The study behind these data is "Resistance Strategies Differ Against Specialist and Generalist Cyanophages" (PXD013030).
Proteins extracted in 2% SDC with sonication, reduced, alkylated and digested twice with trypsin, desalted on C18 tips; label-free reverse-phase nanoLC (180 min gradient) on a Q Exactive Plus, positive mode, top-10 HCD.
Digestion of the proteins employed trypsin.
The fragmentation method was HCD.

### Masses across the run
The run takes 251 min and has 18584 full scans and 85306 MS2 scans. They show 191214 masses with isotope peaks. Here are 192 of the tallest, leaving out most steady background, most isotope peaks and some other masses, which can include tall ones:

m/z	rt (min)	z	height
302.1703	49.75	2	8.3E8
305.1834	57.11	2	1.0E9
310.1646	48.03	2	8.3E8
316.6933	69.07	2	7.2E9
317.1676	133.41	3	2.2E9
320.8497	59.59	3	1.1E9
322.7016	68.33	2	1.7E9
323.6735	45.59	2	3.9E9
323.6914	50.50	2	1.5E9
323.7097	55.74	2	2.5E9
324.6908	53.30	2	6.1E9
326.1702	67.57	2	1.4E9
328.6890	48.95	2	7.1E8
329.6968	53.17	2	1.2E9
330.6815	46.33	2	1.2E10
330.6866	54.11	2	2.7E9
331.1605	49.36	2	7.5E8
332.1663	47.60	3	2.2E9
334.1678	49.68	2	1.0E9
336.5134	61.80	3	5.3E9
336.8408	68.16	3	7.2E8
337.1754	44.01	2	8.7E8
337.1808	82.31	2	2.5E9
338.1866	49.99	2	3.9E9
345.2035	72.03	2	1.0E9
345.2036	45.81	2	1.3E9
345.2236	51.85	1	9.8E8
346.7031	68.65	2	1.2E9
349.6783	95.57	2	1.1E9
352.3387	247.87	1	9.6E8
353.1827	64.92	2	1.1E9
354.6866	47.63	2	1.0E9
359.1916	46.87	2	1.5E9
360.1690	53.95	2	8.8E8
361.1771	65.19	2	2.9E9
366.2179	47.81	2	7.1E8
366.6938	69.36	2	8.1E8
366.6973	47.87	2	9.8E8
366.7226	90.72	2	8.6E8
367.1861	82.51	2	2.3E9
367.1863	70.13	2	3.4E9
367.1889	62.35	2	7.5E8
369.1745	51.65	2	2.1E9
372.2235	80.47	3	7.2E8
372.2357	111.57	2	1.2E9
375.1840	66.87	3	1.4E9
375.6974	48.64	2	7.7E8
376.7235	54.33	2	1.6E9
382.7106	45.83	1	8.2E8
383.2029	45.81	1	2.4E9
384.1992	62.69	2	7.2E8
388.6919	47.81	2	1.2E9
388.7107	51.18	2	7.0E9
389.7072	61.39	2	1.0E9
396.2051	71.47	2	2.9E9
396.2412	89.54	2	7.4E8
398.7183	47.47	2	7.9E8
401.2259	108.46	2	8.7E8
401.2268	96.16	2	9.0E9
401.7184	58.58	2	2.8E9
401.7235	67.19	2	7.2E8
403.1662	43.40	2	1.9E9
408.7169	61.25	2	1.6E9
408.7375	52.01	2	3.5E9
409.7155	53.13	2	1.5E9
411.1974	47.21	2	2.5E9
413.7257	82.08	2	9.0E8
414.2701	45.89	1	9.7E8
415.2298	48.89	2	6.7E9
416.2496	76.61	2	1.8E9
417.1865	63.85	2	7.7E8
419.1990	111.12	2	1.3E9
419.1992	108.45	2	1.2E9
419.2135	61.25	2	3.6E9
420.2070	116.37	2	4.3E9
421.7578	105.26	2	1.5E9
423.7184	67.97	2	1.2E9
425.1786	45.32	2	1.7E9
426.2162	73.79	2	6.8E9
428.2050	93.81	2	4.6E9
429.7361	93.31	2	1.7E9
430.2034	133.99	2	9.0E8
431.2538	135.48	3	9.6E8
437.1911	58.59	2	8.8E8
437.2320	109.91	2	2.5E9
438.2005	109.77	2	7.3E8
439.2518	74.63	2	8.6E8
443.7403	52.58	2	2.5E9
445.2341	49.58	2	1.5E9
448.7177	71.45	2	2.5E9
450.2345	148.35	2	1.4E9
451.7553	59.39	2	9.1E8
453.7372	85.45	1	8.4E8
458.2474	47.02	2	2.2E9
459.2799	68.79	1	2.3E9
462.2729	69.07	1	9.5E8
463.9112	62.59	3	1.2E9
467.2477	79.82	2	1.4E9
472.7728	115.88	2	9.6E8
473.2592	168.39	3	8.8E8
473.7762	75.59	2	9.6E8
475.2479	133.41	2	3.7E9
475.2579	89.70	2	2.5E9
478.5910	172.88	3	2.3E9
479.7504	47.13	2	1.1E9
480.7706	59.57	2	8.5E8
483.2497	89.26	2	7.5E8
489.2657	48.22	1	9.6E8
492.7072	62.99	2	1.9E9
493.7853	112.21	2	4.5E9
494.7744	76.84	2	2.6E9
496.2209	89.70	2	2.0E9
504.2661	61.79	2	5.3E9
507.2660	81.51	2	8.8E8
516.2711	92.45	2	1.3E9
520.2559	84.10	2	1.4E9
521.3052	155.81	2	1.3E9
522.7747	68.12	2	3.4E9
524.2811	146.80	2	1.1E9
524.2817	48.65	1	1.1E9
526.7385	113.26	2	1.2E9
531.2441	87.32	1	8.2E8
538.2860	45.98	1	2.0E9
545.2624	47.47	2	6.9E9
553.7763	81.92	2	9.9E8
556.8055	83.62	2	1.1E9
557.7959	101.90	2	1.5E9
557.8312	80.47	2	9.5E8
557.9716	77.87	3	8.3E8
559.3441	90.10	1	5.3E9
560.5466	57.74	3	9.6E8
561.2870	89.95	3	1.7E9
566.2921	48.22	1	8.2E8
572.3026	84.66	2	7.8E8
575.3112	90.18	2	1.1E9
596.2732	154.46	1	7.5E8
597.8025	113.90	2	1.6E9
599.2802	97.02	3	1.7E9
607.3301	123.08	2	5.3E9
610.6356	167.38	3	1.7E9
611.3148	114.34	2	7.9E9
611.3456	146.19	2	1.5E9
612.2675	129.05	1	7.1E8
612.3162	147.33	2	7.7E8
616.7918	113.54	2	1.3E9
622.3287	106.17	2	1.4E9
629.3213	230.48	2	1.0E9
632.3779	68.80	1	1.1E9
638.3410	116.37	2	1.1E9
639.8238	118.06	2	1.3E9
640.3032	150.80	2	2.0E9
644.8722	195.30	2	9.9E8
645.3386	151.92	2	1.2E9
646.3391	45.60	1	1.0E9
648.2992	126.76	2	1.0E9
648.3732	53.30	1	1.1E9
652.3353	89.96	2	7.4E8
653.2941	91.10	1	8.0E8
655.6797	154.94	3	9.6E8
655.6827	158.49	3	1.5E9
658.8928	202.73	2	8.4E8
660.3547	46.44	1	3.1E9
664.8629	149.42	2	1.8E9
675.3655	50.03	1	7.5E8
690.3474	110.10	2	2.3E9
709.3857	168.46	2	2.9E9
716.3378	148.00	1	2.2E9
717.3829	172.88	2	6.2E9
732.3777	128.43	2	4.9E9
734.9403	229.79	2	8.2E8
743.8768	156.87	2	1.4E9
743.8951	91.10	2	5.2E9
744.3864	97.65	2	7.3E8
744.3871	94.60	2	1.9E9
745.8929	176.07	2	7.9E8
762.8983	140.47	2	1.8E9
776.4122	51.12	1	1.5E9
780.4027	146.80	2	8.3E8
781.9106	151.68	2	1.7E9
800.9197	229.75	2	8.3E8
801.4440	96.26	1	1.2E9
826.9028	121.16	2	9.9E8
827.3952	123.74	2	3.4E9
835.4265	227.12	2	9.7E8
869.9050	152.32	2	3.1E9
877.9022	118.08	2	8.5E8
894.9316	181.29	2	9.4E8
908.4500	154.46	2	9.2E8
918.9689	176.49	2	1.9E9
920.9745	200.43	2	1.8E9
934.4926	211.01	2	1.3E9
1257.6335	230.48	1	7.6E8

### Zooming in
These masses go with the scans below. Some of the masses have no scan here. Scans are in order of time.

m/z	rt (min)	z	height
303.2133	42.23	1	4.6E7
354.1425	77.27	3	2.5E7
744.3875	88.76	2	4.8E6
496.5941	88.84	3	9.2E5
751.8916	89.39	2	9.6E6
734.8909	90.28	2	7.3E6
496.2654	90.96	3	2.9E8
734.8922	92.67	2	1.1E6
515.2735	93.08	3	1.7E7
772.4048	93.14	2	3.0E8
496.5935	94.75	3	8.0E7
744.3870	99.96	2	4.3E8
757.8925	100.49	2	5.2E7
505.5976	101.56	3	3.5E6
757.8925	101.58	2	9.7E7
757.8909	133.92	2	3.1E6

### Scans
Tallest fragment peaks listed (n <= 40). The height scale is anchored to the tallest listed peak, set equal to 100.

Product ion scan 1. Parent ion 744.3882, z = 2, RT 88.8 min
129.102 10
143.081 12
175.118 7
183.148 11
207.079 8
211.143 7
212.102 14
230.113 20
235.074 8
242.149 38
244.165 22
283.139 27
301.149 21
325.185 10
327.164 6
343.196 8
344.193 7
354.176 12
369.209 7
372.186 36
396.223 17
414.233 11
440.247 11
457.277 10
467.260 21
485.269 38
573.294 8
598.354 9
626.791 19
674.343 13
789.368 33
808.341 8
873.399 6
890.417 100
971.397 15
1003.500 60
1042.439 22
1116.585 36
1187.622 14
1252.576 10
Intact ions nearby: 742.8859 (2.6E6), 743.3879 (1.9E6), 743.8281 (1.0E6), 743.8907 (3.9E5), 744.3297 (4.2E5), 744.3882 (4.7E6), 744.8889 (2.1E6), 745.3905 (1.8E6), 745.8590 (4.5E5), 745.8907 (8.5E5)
Marked peaks:
y(1)-H2O+: 129.102
b(2)+: 143.081
b(3)-H2O+: 212.102
b(3)+: 230.113
y(2)+: 244.165
b(4)-H2O+: 283.139
b(4)+: 301.149
SAAL internal: 343.196
a(5)+: 344.193
b(5)-H2O+: 354.176
b(5)+: 372.186
a(6)+: 457.277
b(6)-H2O+: 467.260
b(6)+: 485.269
y(5)+: 573.294
b(7)+: 598.354
y(6)+: 674.343
y(7)+: 789.368
y(8)-NH3+: 873.399
y(8)+: 890.417
y(9)+: 1003.500
y(10)+: 1116.585
y(11)+: 1187.622
Best candidate: AASAALITN[Deamidated]TNSQPK
Probability: 98%

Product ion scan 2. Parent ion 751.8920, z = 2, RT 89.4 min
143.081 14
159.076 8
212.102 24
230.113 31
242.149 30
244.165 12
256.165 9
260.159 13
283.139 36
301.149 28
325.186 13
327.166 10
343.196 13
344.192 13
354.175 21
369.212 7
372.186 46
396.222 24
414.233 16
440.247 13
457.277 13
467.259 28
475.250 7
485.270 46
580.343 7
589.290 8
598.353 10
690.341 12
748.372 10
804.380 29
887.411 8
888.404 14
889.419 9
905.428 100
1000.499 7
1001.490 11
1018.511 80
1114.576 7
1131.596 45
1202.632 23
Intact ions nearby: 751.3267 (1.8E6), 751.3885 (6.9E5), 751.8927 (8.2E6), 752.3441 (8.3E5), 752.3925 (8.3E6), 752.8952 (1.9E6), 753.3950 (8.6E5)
Compared with scan 1, this peptide measures about 15.01 Da heavier. Shared peaks include scan 1's b(2)+, b(3)+, b(4)+, b(5)+, b(6)+ and b(7)+. Shifted by that mass: that scan's y(7)+ to 804.380, y(8)+ to 905.428, y(9)+ to 1018.511, y(10)+ to 1131.596, y(11)+ to 1202.632.
Marked peaks:
b(2)+: 143.081
AS internal: 159.076
b(3)-H2O+: 212.102
b(3)+: 230.113
y(2)-H2O+: 242.149
AAL internal: 256.165
y(2)+: 260.159
b(4)-H2O+: 283.139
b(4)+: 301.149
SAAL internal: 343.196
a(5)+: 344.192
b(5)-H2O+: 354.175
b(5)+: 372.186
a(6)+: 457.277
b(6)-H2O+: 467.259
y(4)+: 475.250
b(6)+: 485.270
b(7)-H2O+: 580.343
y(5)+: 589.290
b(7)+: 598.353
y(6)+: 690.341
y(7)+: 804.380
y(8)-H2O+: 887.411
y(8)-NH3+: 888.404
y(8)+: 905.428
y(9)-H2O+: 1000.499
y(9)-NH3+: 1001.490
y(9)+: 1018.511
y(10)-NH3+: 1114.576
y(10)+: 1131.596
y(11)+: 1202.632
Best candidate: AASAALITNTNSQP[Oxidation]K
Probability: 75%

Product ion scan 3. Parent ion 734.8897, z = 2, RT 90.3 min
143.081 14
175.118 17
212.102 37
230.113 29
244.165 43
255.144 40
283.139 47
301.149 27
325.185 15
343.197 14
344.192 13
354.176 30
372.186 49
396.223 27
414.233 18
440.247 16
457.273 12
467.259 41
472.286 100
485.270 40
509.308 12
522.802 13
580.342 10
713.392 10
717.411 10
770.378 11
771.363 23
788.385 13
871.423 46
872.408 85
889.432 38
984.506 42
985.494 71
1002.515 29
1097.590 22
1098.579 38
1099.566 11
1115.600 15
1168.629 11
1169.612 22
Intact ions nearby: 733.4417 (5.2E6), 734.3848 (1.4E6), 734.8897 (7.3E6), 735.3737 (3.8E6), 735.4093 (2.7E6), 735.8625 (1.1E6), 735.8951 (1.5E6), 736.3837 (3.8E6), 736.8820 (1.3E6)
Marked peaks: no ion series assigned
Best candidate: unknown

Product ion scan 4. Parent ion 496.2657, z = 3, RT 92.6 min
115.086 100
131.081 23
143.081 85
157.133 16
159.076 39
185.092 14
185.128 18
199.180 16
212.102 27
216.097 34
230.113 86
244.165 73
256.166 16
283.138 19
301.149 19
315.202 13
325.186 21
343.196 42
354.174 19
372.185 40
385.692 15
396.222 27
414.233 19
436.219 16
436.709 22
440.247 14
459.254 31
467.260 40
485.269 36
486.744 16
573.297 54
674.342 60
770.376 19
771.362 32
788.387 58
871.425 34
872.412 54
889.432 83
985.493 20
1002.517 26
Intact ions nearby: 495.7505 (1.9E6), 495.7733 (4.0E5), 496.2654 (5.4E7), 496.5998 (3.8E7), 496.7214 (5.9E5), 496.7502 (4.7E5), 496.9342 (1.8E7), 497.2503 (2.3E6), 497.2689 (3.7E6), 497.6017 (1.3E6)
Relative to scan 1, this peptide measures about 0.99 Da lighter. The peaks in common include scan 1's b(2)+, b(3)+, b(4)+, b(5)+, b(6)+, y(2)+, y(5)+ and y(6)+. Moved by the same mass: scan 1's y(7)+ to 788.387, y(8)+ to 889.432, y(9)+ to 1002.517.
Marked peaks:
a(2)+: 115.086
AS-CO internal: 131.081
b(2)+: 143.081
AL-CO internal: 157.133
AS internal: 159.076
AL internal: 185.128
b(3)-H2O+: 212.102
TN internal: 216.097
b(3)+: 230.113
y(2)+: 244.165
AAL internal: 256.166
b(4)-H2O+: 283.138
b(4)+: 301.149
SAAL internal: 343.196
b(5)-H2O+: 354.174
b(5)+: 372.185
y(7)-H2O++: 385.692
y(8)-H2O++: 436.219
y(8)-NH3++: 436.709
y(4)+: 459.254
b(6)-H2O+: 467.260
b(6)+: 485.269
y(5)+: 573.297
y(6)+: 674.342
y(7)-H2O+: 770.376
y(7)-NH3+: 771.362
y(7)+: 788.387
y(8)-H2O+: 871.425
y(8)-NH3+: 872.412
y(8)+: 889.432
y(9)-NH3+: 985.493
y(9)+: 1002.517
Best candidate: AASAALITNTNSQPK
Probability: 99%

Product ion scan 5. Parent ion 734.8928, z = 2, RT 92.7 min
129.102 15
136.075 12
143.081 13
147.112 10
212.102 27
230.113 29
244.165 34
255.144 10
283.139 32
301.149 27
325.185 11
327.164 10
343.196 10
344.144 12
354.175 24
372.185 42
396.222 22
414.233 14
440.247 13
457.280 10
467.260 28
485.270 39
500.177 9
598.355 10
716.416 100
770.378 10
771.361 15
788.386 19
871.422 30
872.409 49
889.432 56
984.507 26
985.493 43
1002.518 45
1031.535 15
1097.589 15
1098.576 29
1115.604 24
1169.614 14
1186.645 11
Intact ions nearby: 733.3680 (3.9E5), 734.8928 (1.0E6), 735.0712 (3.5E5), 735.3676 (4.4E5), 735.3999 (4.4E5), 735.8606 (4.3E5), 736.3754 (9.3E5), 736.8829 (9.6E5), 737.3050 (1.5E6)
Relative to scan 4, the neutral mass is about 18.00 Da lighter. Shared peaks include that scan's b(2)+, b(3)+, b(4)+, b(5)+, b(6)+, y(2)+ and y(7)+. Moved by the same mass: scan 4's y(8)+ to 871.422, y(9)+ to 984.507.
Marked peaks:
y(1)-H2O+: 129.102
b(2)+: 143.081
y(1)+: 147.112
b(3)-H2O+: 212.102
b(3)+: 230.113
y(2)+: 244.165
b(4)-H2O+: 283.139
b(4)+: 301.149
SAAL internal: 343.196
b(5)-H2O+: 354.175
b(5)+: 372.185
b(6)-H2O+: 467.260
b(6)+: 485.270
b(7)+: 598.355
y(7)-H2O+: 770.378
y(7)-NH3+: 771.361
y(7)+: 788.386
y(8)+: 871.422
y(9)+: 984.507
y(10)+: 1097.589
Best candidate: AASAALIT[Dehydrated]NTNSQPK
Probability: 75%

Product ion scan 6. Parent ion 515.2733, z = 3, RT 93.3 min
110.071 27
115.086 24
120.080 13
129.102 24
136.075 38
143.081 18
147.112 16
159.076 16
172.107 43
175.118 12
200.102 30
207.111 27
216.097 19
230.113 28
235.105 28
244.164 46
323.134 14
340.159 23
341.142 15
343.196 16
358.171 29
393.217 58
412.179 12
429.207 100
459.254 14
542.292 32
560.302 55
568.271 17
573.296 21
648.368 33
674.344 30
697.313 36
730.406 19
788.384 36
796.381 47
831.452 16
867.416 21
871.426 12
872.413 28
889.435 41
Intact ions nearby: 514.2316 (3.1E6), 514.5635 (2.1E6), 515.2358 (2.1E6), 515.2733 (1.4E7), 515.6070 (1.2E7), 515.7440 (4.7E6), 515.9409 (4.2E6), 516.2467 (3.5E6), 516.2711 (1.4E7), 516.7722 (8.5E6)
Compared with scan 4, the neutral mass is about 57.02 Da heavier. The peaks in common include scan 4's y(2)+, y(4)+, y(5)+, y(6)+, y(7)+ and y(8)+. Moved by the same mass: that scan's b(2)+ to 200.102, b(4)+ to 358.171, b(5)+ to 429.207, b(6)+ to 542.292.
Marked peaks:
AA-CO internal: 115.086
y(1)-H2O+: 129.102
AA internal: 143.081
y(1)+: 147.112
AS internal: 159.076
a(2)+: 172.107
b(2)+: 200.102
TN internal: 216.097
ASA internal: 230.113
y(2)+: 244.164
b(4)-H2O+: 340.159
SAAL internal: 343.196
b(4)+: 358.171
b(5)+: 429.207
y(4)+: 459.254
b(6)+: 542.292
y(5)+: 573.296
y(6)+: 674.344
y(7)+: 788.384
y(8)-H2O+: 871.426
y(8)-NH3+: 872.413
y(8)+: 889.435
Best candidate: [Carbamidomethyl]-AASAALITNTNSQPK
Probability: 55%

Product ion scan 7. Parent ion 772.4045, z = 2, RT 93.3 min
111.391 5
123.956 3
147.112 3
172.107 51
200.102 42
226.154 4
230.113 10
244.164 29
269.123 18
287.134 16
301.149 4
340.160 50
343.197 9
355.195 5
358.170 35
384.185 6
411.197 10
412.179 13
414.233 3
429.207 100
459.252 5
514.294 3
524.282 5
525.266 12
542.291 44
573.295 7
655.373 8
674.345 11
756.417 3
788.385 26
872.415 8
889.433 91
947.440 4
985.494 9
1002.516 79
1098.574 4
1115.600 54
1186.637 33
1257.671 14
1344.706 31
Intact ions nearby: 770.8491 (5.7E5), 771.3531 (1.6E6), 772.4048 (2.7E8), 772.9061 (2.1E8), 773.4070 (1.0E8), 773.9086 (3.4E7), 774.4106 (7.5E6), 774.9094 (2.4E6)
Marked peaks:
y(1)+: 147.112
a(2)+: 172.107
b(2)+: 200.102
y(2)-H2O+: 226.154
ASA internal: 230.113
y(2)+: 244.164
b(3)-H2O+: 269.123
b(3)+: 287.134
ASAA internal: 301.149
b(4)-H2O+: 340.160
SAAL internal: 343.197
y(3)-NH3+: 355.195
b(4)+: 358.170
b(5)-H2O+: 411.197
b(5)+: 429.207
y(4)+: 459.252
a(6)+: 514.294
b(6)-H2O+: 524.282
b(6)+: 542.291
y(5)+: 573.295
b(7)+: 655.373
y(6)+: 674.345
b(8)+: 756.417
y(7)+: 788.385
y(8)+: 889.433
y(9)-NH3+: 985.494
y(9)+: 1002.516
y(10)-NH3+: 1098.574
y(10)+: 1115.600
y(11)+: 1186.637
y(12)+: 1257.671
y(13)+: 1344.706
Best candidate: [Carbamidomethyl]-AASAALITNTNSQPK
Probability: 40%

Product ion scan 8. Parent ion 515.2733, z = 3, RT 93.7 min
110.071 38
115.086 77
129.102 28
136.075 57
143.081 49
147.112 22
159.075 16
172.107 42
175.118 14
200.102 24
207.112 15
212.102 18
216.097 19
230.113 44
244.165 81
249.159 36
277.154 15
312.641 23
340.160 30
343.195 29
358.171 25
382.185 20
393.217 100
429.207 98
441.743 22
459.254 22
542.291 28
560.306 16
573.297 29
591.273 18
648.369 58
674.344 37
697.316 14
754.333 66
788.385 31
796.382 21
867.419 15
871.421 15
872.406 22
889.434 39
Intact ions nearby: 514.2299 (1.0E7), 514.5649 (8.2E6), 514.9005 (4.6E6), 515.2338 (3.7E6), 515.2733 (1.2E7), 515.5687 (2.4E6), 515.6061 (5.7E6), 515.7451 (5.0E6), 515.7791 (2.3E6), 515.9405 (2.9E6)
Marked peaks: no ion series assigned
Best candidate: unknown

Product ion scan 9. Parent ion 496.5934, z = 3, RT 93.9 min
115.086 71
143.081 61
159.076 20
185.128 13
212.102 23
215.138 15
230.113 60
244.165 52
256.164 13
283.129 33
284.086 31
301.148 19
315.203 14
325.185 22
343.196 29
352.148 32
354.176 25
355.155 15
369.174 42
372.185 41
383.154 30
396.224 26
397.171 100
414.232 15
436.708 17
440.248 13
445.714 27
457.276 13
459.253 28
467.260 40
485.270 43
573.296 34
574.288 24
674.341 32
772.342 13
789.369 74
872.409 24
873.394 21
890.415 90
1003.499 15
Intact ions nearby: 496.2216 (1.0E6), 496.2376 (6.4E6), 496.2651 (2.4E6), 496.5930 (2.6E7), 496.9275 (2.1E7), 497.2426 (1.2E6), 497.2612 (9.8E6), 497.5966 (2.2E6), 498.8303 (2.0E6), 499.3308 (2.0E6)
Same neutral mass as scan 1, in a different charge state, but 5 min later. Recurring here: that scan's b(5)+, b(6)+, y(2)+, y(5)+, y(6)+, y(7)+, y(8)+ and y(9)+.
Marked peaks:
a(2)+: 115.086
b(2)+: 143.081
AS internal: 159.076
AL internal: 185.128
b(3)-H2O+: 212.102
IT internal: 215.138
b(3)+: 230.113
y(2)+: 244.165
AAL internal: 256.164
b(4)+: 301.148
SAAL internal: 343.196
b(5)-H2O+: 354.176
b(5)+: 372.185
y(8)-H2O++: 436.708
y(8)++: 445.714
a(6)+: 457.276
y(4)+: 459.253
b(6)-H2O+: 467.260
b(6)+: 485.270
y(5)+: 573.296
y(6)+: 674.341
y(7)-NH3+: 772.342
y(7)+: 789.369
y(8)-H2O+: 872.409
y(8)-NH3+: 873.394
y(8)+: 890.415
y(9)+: 1003.499
Best candidate: AASAALITN[Deamidated]TNSQPK
Probability: 95%
Other possibilities: AASAALITNTN[Deamidated]SQPK, probability 5%

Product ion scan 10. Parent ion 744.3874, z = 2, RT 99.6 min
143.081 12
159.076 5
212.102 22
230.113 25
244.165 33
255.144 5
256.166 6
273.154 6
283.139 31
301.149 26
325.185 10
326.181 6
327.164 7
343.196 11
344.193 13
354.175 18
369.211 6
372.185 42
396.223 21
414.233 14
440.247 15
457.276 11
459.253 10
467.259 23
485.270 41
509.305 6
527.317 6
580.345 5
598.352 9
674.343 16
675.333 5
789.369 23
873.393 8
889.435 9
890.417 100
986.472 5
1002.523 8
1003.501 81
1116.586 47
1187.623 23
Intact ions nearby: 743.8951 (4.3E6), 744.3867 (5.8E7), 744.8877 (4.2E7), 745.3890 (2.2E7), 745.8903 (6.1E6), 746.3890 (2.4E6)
The same precursor as scan 1, but 11 min later. The peaks in common include that scan's b(7)+, y(2)+, y(6)+, y(7)+, y(8)+, y(9)+, y(10)+ and y(11)+.
Marked peaks:
b(2)+: 143.081
AS internal: 159.076
b(3)-H2O+: 212.102
b(3)+: 230.113
y(2)+: 244.165
AAL internal: 256.166
a(4)+: 273.154
b(4)-H2O+: 283.139
b(4)+: 301.149
SAAL internal: 343.196
a(5)+: 344.193
b(5)-H2O+: 354.175
b(5)+: 372.185
a(6)+: 457.276
y(4)+: 459.253
b(6)-H2O+: 467.259
b(6)+: 485.270
b(7)-H2O+: 580.345
b(7)+: 598.352
y(6)+: 674.343
y(7)+: 789.369
y(8)-NH3+: 873.393
y(8)+: 890.417
y(9)-NH3+: 986.472
y(9)+: 1003.501
y(10)+: 1116.586
y(11)+: 1187.623
Best candidate: AASAALITN[Deamidated]TNSQPK
Probability: 60%
Other possibilities: AASAALITNTN[Deamidated]SQPK, probability 40%

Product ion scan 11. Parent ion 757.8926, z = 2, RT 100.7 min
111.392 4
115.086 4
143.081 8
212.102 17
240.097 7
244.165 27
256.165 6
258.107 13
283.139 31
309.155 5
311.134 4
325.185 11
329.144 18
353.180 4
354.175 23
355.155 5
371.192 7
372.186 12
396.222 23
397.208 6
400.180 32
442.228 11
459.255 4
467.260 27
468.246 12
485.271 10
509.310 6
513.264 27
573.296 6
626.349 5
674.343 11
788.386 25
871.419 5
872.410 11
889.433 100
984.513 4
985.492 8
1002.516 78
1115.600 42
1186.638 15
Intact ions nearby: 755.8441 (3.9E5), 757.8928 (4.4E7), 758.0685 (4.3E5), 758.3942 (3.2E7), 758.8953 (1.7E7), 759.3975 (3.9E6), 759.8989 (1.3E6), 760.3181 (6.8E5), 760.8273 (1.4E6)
Relative to scan 4, this peptide measures about 28.00 Da heavier. Shared peaks include that scan's b(2)+, y(2)+, y(4)+, y(5)+, y(6)+, y(7)+, y(8)+ and y(9)+. Moved by the same mass: scan 4's b(3)+ to 258.107, b(4)+ to 329.144, b(5)+ to 400.180, b(6)+ to 513.264.
Marked peaks:
a(2)+: 115.086
b(2)+: 143.081
b(3)-H2O+: 240.097
y(2)+: 244.165
AAL internal: 256.165
b(3)+: 258.107
b(4)-H2O+: 311.134
b(4)+: 329.144
S[Formyl]AAL internal: 371.192
a(5)+: 372.186
b(5)+: 400.180
y(4)-NH3+: 442.228
y(4)+: 459.255
a(6)+: 485.271
b(6)+: 513.264
y(5)+: 573.296
b(7)+: 626.349
y(6)+: 674.343
y(7)+: 788.386
y(8)-H2O+: 871.419
y(8)-NH3+: 872.410
y(8)+: 889.433
y(9)-H2O+: 984.513
y(9)-NH3+: 985.492
y(9)+: 1002.516
y(10)+: 1115.600
y(11)+: 1186.638
Best candidate: AAS[Formyl]AALITNTNSQPK
Probability: 80%
Other possibilities: [Formyl]-AASAALITNTNSQPK, probability 10%

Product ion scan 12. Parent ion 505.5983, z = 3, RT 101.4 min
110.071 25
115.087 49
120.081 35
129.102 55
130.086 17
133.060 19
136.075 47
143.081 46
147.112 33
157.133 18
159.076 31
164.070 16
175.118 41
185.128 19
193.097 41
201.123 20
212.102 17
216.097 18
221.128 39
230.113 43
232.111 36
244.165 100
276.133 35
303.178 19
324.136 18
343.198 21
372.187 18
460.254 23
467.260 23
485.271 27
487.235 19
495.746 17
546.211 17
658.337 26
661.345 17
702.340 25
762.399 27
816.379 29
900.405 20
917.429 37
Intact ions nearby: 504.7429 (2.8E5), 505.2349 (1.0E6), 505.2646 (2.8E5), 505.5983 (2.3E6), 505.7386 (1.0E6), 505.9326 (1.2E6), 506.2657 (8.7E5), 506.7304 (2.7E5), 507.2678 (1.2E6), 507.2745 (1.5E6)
Relative to scan 4, the neutral mass is about 28.00 Da heavier. Shared peaks include scan 4's b(2)+, b(3)+, b(5)+, b(6)+ and y(2)+. Shifted by that mass: scan 4's y(6)+ to 702.340, y(7)+ to 816.379, y(8)+ to 917.429.
Marked peaks:
a(2)+: 115.087
y(1)-H2O+: 129.102
y(1)-NH3+: 130.086
b(2)+: 143.081
y(1)+: 147.112
AL-CO internal: 157.133
AS internal: 159.076
AL internal: 185.128
b(3)-H2O+: 212.102
TN internal: 216.097
b(3)+: 230.113
y(2)+: 244.165
SAAL internal: 343.198
b(5)+: 372.187
b(6)-H2O+: 467.260
b(6)+: 485.271
y(6)+: 702.340
y(7)+: 816.379
y(8)-NH3+: 900.405
y(8)+: 917.429
Best candidate: AASAALITNTNS[Formyl]QPK
Probability: 60%
Other possibilities: AASAALITNT[Formyl]NSQPK, probability 25%

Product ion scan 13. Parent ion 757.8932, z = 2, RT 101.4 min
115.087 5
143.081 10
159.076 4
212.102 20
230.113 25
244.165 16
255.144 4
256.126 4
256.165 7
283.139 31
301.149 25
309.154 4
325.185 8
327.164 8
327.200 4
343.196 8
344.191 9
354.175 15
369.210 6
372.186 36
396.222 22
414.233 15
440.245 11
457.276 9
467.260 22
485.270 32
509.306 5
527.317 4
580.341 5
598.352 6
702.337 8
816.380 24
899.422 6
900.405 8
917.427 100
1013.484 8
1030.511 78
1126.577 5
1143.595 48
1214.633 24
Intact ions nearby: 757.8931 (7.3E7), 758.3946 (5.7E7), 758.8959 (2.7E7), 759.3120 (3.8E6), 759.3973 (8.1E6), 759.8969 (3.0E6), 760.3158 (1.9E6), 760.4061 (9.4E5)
Against scan 4, the neutral mass is about 28.00 Da heavier. Shared peaks include that scan's b(2)+, b(3)+, b(4)+, b(5)+, b(6)+ and y(2)+. Shifted by that mass: that scan's y(6)+ to 702.337, y(7)+ to 816.380, y(8)+ to 917.427, y(9)+ to 1030.511.
Marked peaks:
a(2)+: 115.087
b(2)+: 143.081
AS internal: 159.076
b(3)-H2O+: 212.102
b(3)+: 230.113
y(2)+: 244.165
AAL internal: 256.165
b(4)-H2O+: 283.139
b(4)+: 301.149
SAAL internal: 343.196
a(5)+: 344.191
b(5)-H2O+: 354.175
b(5)+: 372.186
a(6)+: 457.276
b(6)-H2O+: 467.260
b(6)+: 485.270
b(7)-H2O+: 580.341
b(7)+: 598.352
y(6)+: 702.337
y(7)+: 816.380
y(8)-H2O+: 899.422
y(8)-NH3+: 900.405
y(8)+: 917.427
y(9)-NH3+: 1013.484
y(9)+: 1030.511
y(10)-NH3+: 1126.577
y(10)+: 1143.595
y(11)+: 1214.633
Best candidate: AASAALITNTNS[Formyl]QPK
Probability: 60%
Other possibilities: AASAALITNT[Formyl]NSQPK, probability 25%

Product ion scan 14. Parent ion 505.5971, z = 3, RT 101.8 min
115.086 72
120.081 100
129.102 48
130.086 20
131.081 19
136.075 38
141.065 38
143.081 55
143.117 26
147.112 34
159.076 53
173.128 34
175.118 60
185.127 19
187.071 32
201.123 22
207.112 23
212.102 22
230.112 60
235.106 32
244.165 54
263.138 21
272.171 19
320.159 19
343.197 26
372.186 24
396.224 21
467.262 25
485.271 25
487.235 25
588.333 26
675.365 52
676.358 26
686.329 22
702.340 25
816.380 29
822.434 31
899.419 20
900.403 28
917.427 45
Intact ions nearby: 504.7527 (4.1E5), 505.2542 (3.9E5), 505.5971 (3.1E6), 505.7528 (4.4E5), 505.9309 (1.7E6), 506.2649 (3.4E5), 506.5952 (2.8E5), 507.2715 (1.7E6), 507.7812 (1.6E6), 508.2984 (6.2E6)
Compared with scan 4, this peptide measures about 27.99 Da heavier. The peaks in common include that scan's b(2)+, b(3)+, b(5)+, b(6)+ and y(2)+. Moved by the same mass: that scan's y(6)+ to 702.340, y(7)+ to 816.380, y(8)+ to 917.427.
Marked peaks:
a(2)+: 115.086
y(1)-H2O+: 129.102
y(1)-NH3+: 130.086
b(2)+: 143.081
y(1)+: 147.112
b(3)-H2O+: 212.102
b(3)+: 230.112
y(2)+: 244.165
SAAL internal: 343.197
b(5)+: 372.186
b(6)-H2O+: 467.262
b(6)+: 485.271
y(6)+: 702.340
y(7)+: 816.380
y(8)-H2O+: 899.419
y(8)-NH3+: 900.403
y(8)+: 917.427
Best candidate: AASAALITNTNS[Formyl]QPK
Probability: 60%
Other possibilities: AASAALITNT[Formyl]NSQPK, probability 25%

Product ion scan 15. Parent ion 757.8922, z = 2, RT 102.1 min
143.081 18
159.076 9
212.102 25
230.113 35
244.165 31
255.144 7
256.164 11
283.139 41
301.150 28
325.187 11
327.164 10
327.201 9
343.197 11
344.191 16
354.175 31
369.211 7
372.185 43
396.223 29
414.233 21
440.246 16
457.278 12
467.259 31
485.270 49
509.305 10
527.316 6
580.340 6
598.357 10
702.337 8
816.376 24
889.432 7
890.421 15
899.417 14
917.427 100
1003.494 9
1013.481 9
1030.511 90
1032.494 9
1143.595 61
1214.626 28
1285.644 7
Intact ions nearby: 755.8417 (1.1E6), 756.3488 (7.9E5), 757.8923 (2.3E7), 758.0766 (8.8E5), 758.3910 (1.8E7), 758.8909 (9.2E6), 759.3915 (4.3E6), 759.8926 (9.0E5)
Relative to scan 4, this peptide measures about 27.99 Da heavier. Recurring here: scan 4's b(2)+, b(3)+, b(4)+, b(5)+, b(6)+ and y(2)+. Shifted by that mass: scan 4's y(6)+ to 702.337, y(7)+ to 816.376, y(8)+ to 917.427, y(9)+ to 1030.511.
Marked peaks:
b(2)+: 143.081
AS internal: 159.076
b(3)-H2O+: 212.102
b(3)+: 230.113
y(2)+: 244.165
AAL internal: 256.164
b(4)-H2O+: 283.139
b(4)+: 301.150
SAAL internal: 343.197
a(5)+: 344.191
b(5)-H2O+: 354.175
b(5)+: 372.185
a(6)+: 457.278
b(6)-H2O+: 467.259
b(6)+: 485.270
b(7)-H2O+: 580.340
b(7)+: 598.357
y(6)+: 702.337
y(7)+: 816.376
y(8)-H2O+: 899.417
y(8)+: 917.427
y(9)-NH3+: 1013.481
y(9)+: 1030.511
y(10)+: 1143.595
y(11)+: 1214.626
Best candidate: AASAALITNTNS[Formyl]QPK
Probability: 60%
Other possibilities: AASAALITNT[Formyl]NSQPK, probability 25%

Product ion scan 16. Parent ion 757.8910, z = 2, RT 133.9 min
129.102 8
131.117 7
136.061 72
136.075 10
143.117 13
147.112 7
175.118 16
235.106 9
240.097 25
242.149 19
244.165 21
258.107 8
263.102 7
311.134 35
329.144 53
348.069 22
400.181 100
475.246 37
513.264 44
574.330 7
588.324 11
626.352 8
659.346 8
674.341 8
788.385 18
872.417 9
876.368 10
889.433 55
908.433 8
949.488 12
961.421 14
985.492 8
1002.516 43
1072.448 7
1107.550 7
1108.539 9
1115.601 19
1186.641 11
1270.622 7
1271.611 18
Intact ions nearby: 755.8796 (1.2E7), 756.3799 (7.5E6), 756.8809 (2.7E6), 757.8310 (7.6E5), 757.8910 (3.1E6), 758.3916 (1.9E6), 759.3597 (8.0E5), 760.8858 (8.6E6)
Relative to scan 4, the neutral mass is about 27.99 Da heavier. Shared peaks include scan 4's y(2)+, y(6)+, y(7)+, y(8)+ and y(9)+. Shifted by that mass: scan 4's b(3)+ to 258.107, b(4)+ to 329.144, b(5)+ to 400.181, b(6)+ to 513.264.
Marked peaks:
y(1)-H2O+: 129.102
y(1)+: 147.112
b(3)-H2O+: 240.097
y(2)+: 244.165
b(3)+: 258.107
b(4)-H2O+: 311.134
b(4)+: 329.144
b(5)+: 400.181
b(6)+: 513.264
b(7)+: 626.352
y(6)+: 674.341
y(7)+: 788.385
y(8)+: 889.433
y(9)-NH3+: 985.492
y(9)+: 1002.516
y(10)+: 1115.601
y(11)+: 1186.641
b(13)+: 1271.611
Best candidate: [Formyl]-AASAALITNTNSQPK
Probability: 50%
Other possibilities: AAS[Formyl]AALITNTNSQPK, probability 40%

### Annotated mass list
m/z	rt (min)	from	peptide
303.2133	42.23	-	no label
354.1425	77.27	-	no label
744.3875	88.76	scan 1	AASAALITN[Deamidated]TNSQPK
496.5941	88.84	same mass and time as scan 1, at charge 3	AASAALITN[Deamidated]TNSQPK
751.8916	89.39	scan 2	AASAALITNTNSQP[Oxidation]K (uncertain)
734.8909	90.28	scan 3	no label
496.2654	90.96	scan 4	AASAALITNTNSQPK
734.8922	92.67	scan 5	AASAALIT[Dehydrated]NTNSQPK (uncertain)
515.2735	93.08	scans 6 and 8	[Carbamidomethyl]-AASAALITNTNSQPK (uncertain)
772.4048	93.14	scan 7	[Carbamidomethyl]-AASAALITNTNSQPK (only a guess)
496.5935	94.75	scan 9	AASAALITN[Deamidated]TNSQPK (site uncertain)
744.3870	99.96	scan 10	AASAALITN[Deamidated]TNSQPK (site uncertain)
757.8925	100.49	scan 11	AAS[Formyl]AALITNTNSQPK (site uncertain)
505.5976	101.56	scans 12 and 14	AASAALITNTNS[Formyl]QPK (site uncertain)
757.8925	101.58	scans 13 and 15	AASAALITNTNS[Formyl]QPK (site uncertain)
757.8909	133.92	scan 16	[Formyl]-AASAALITNTNSQPK (site uncertain)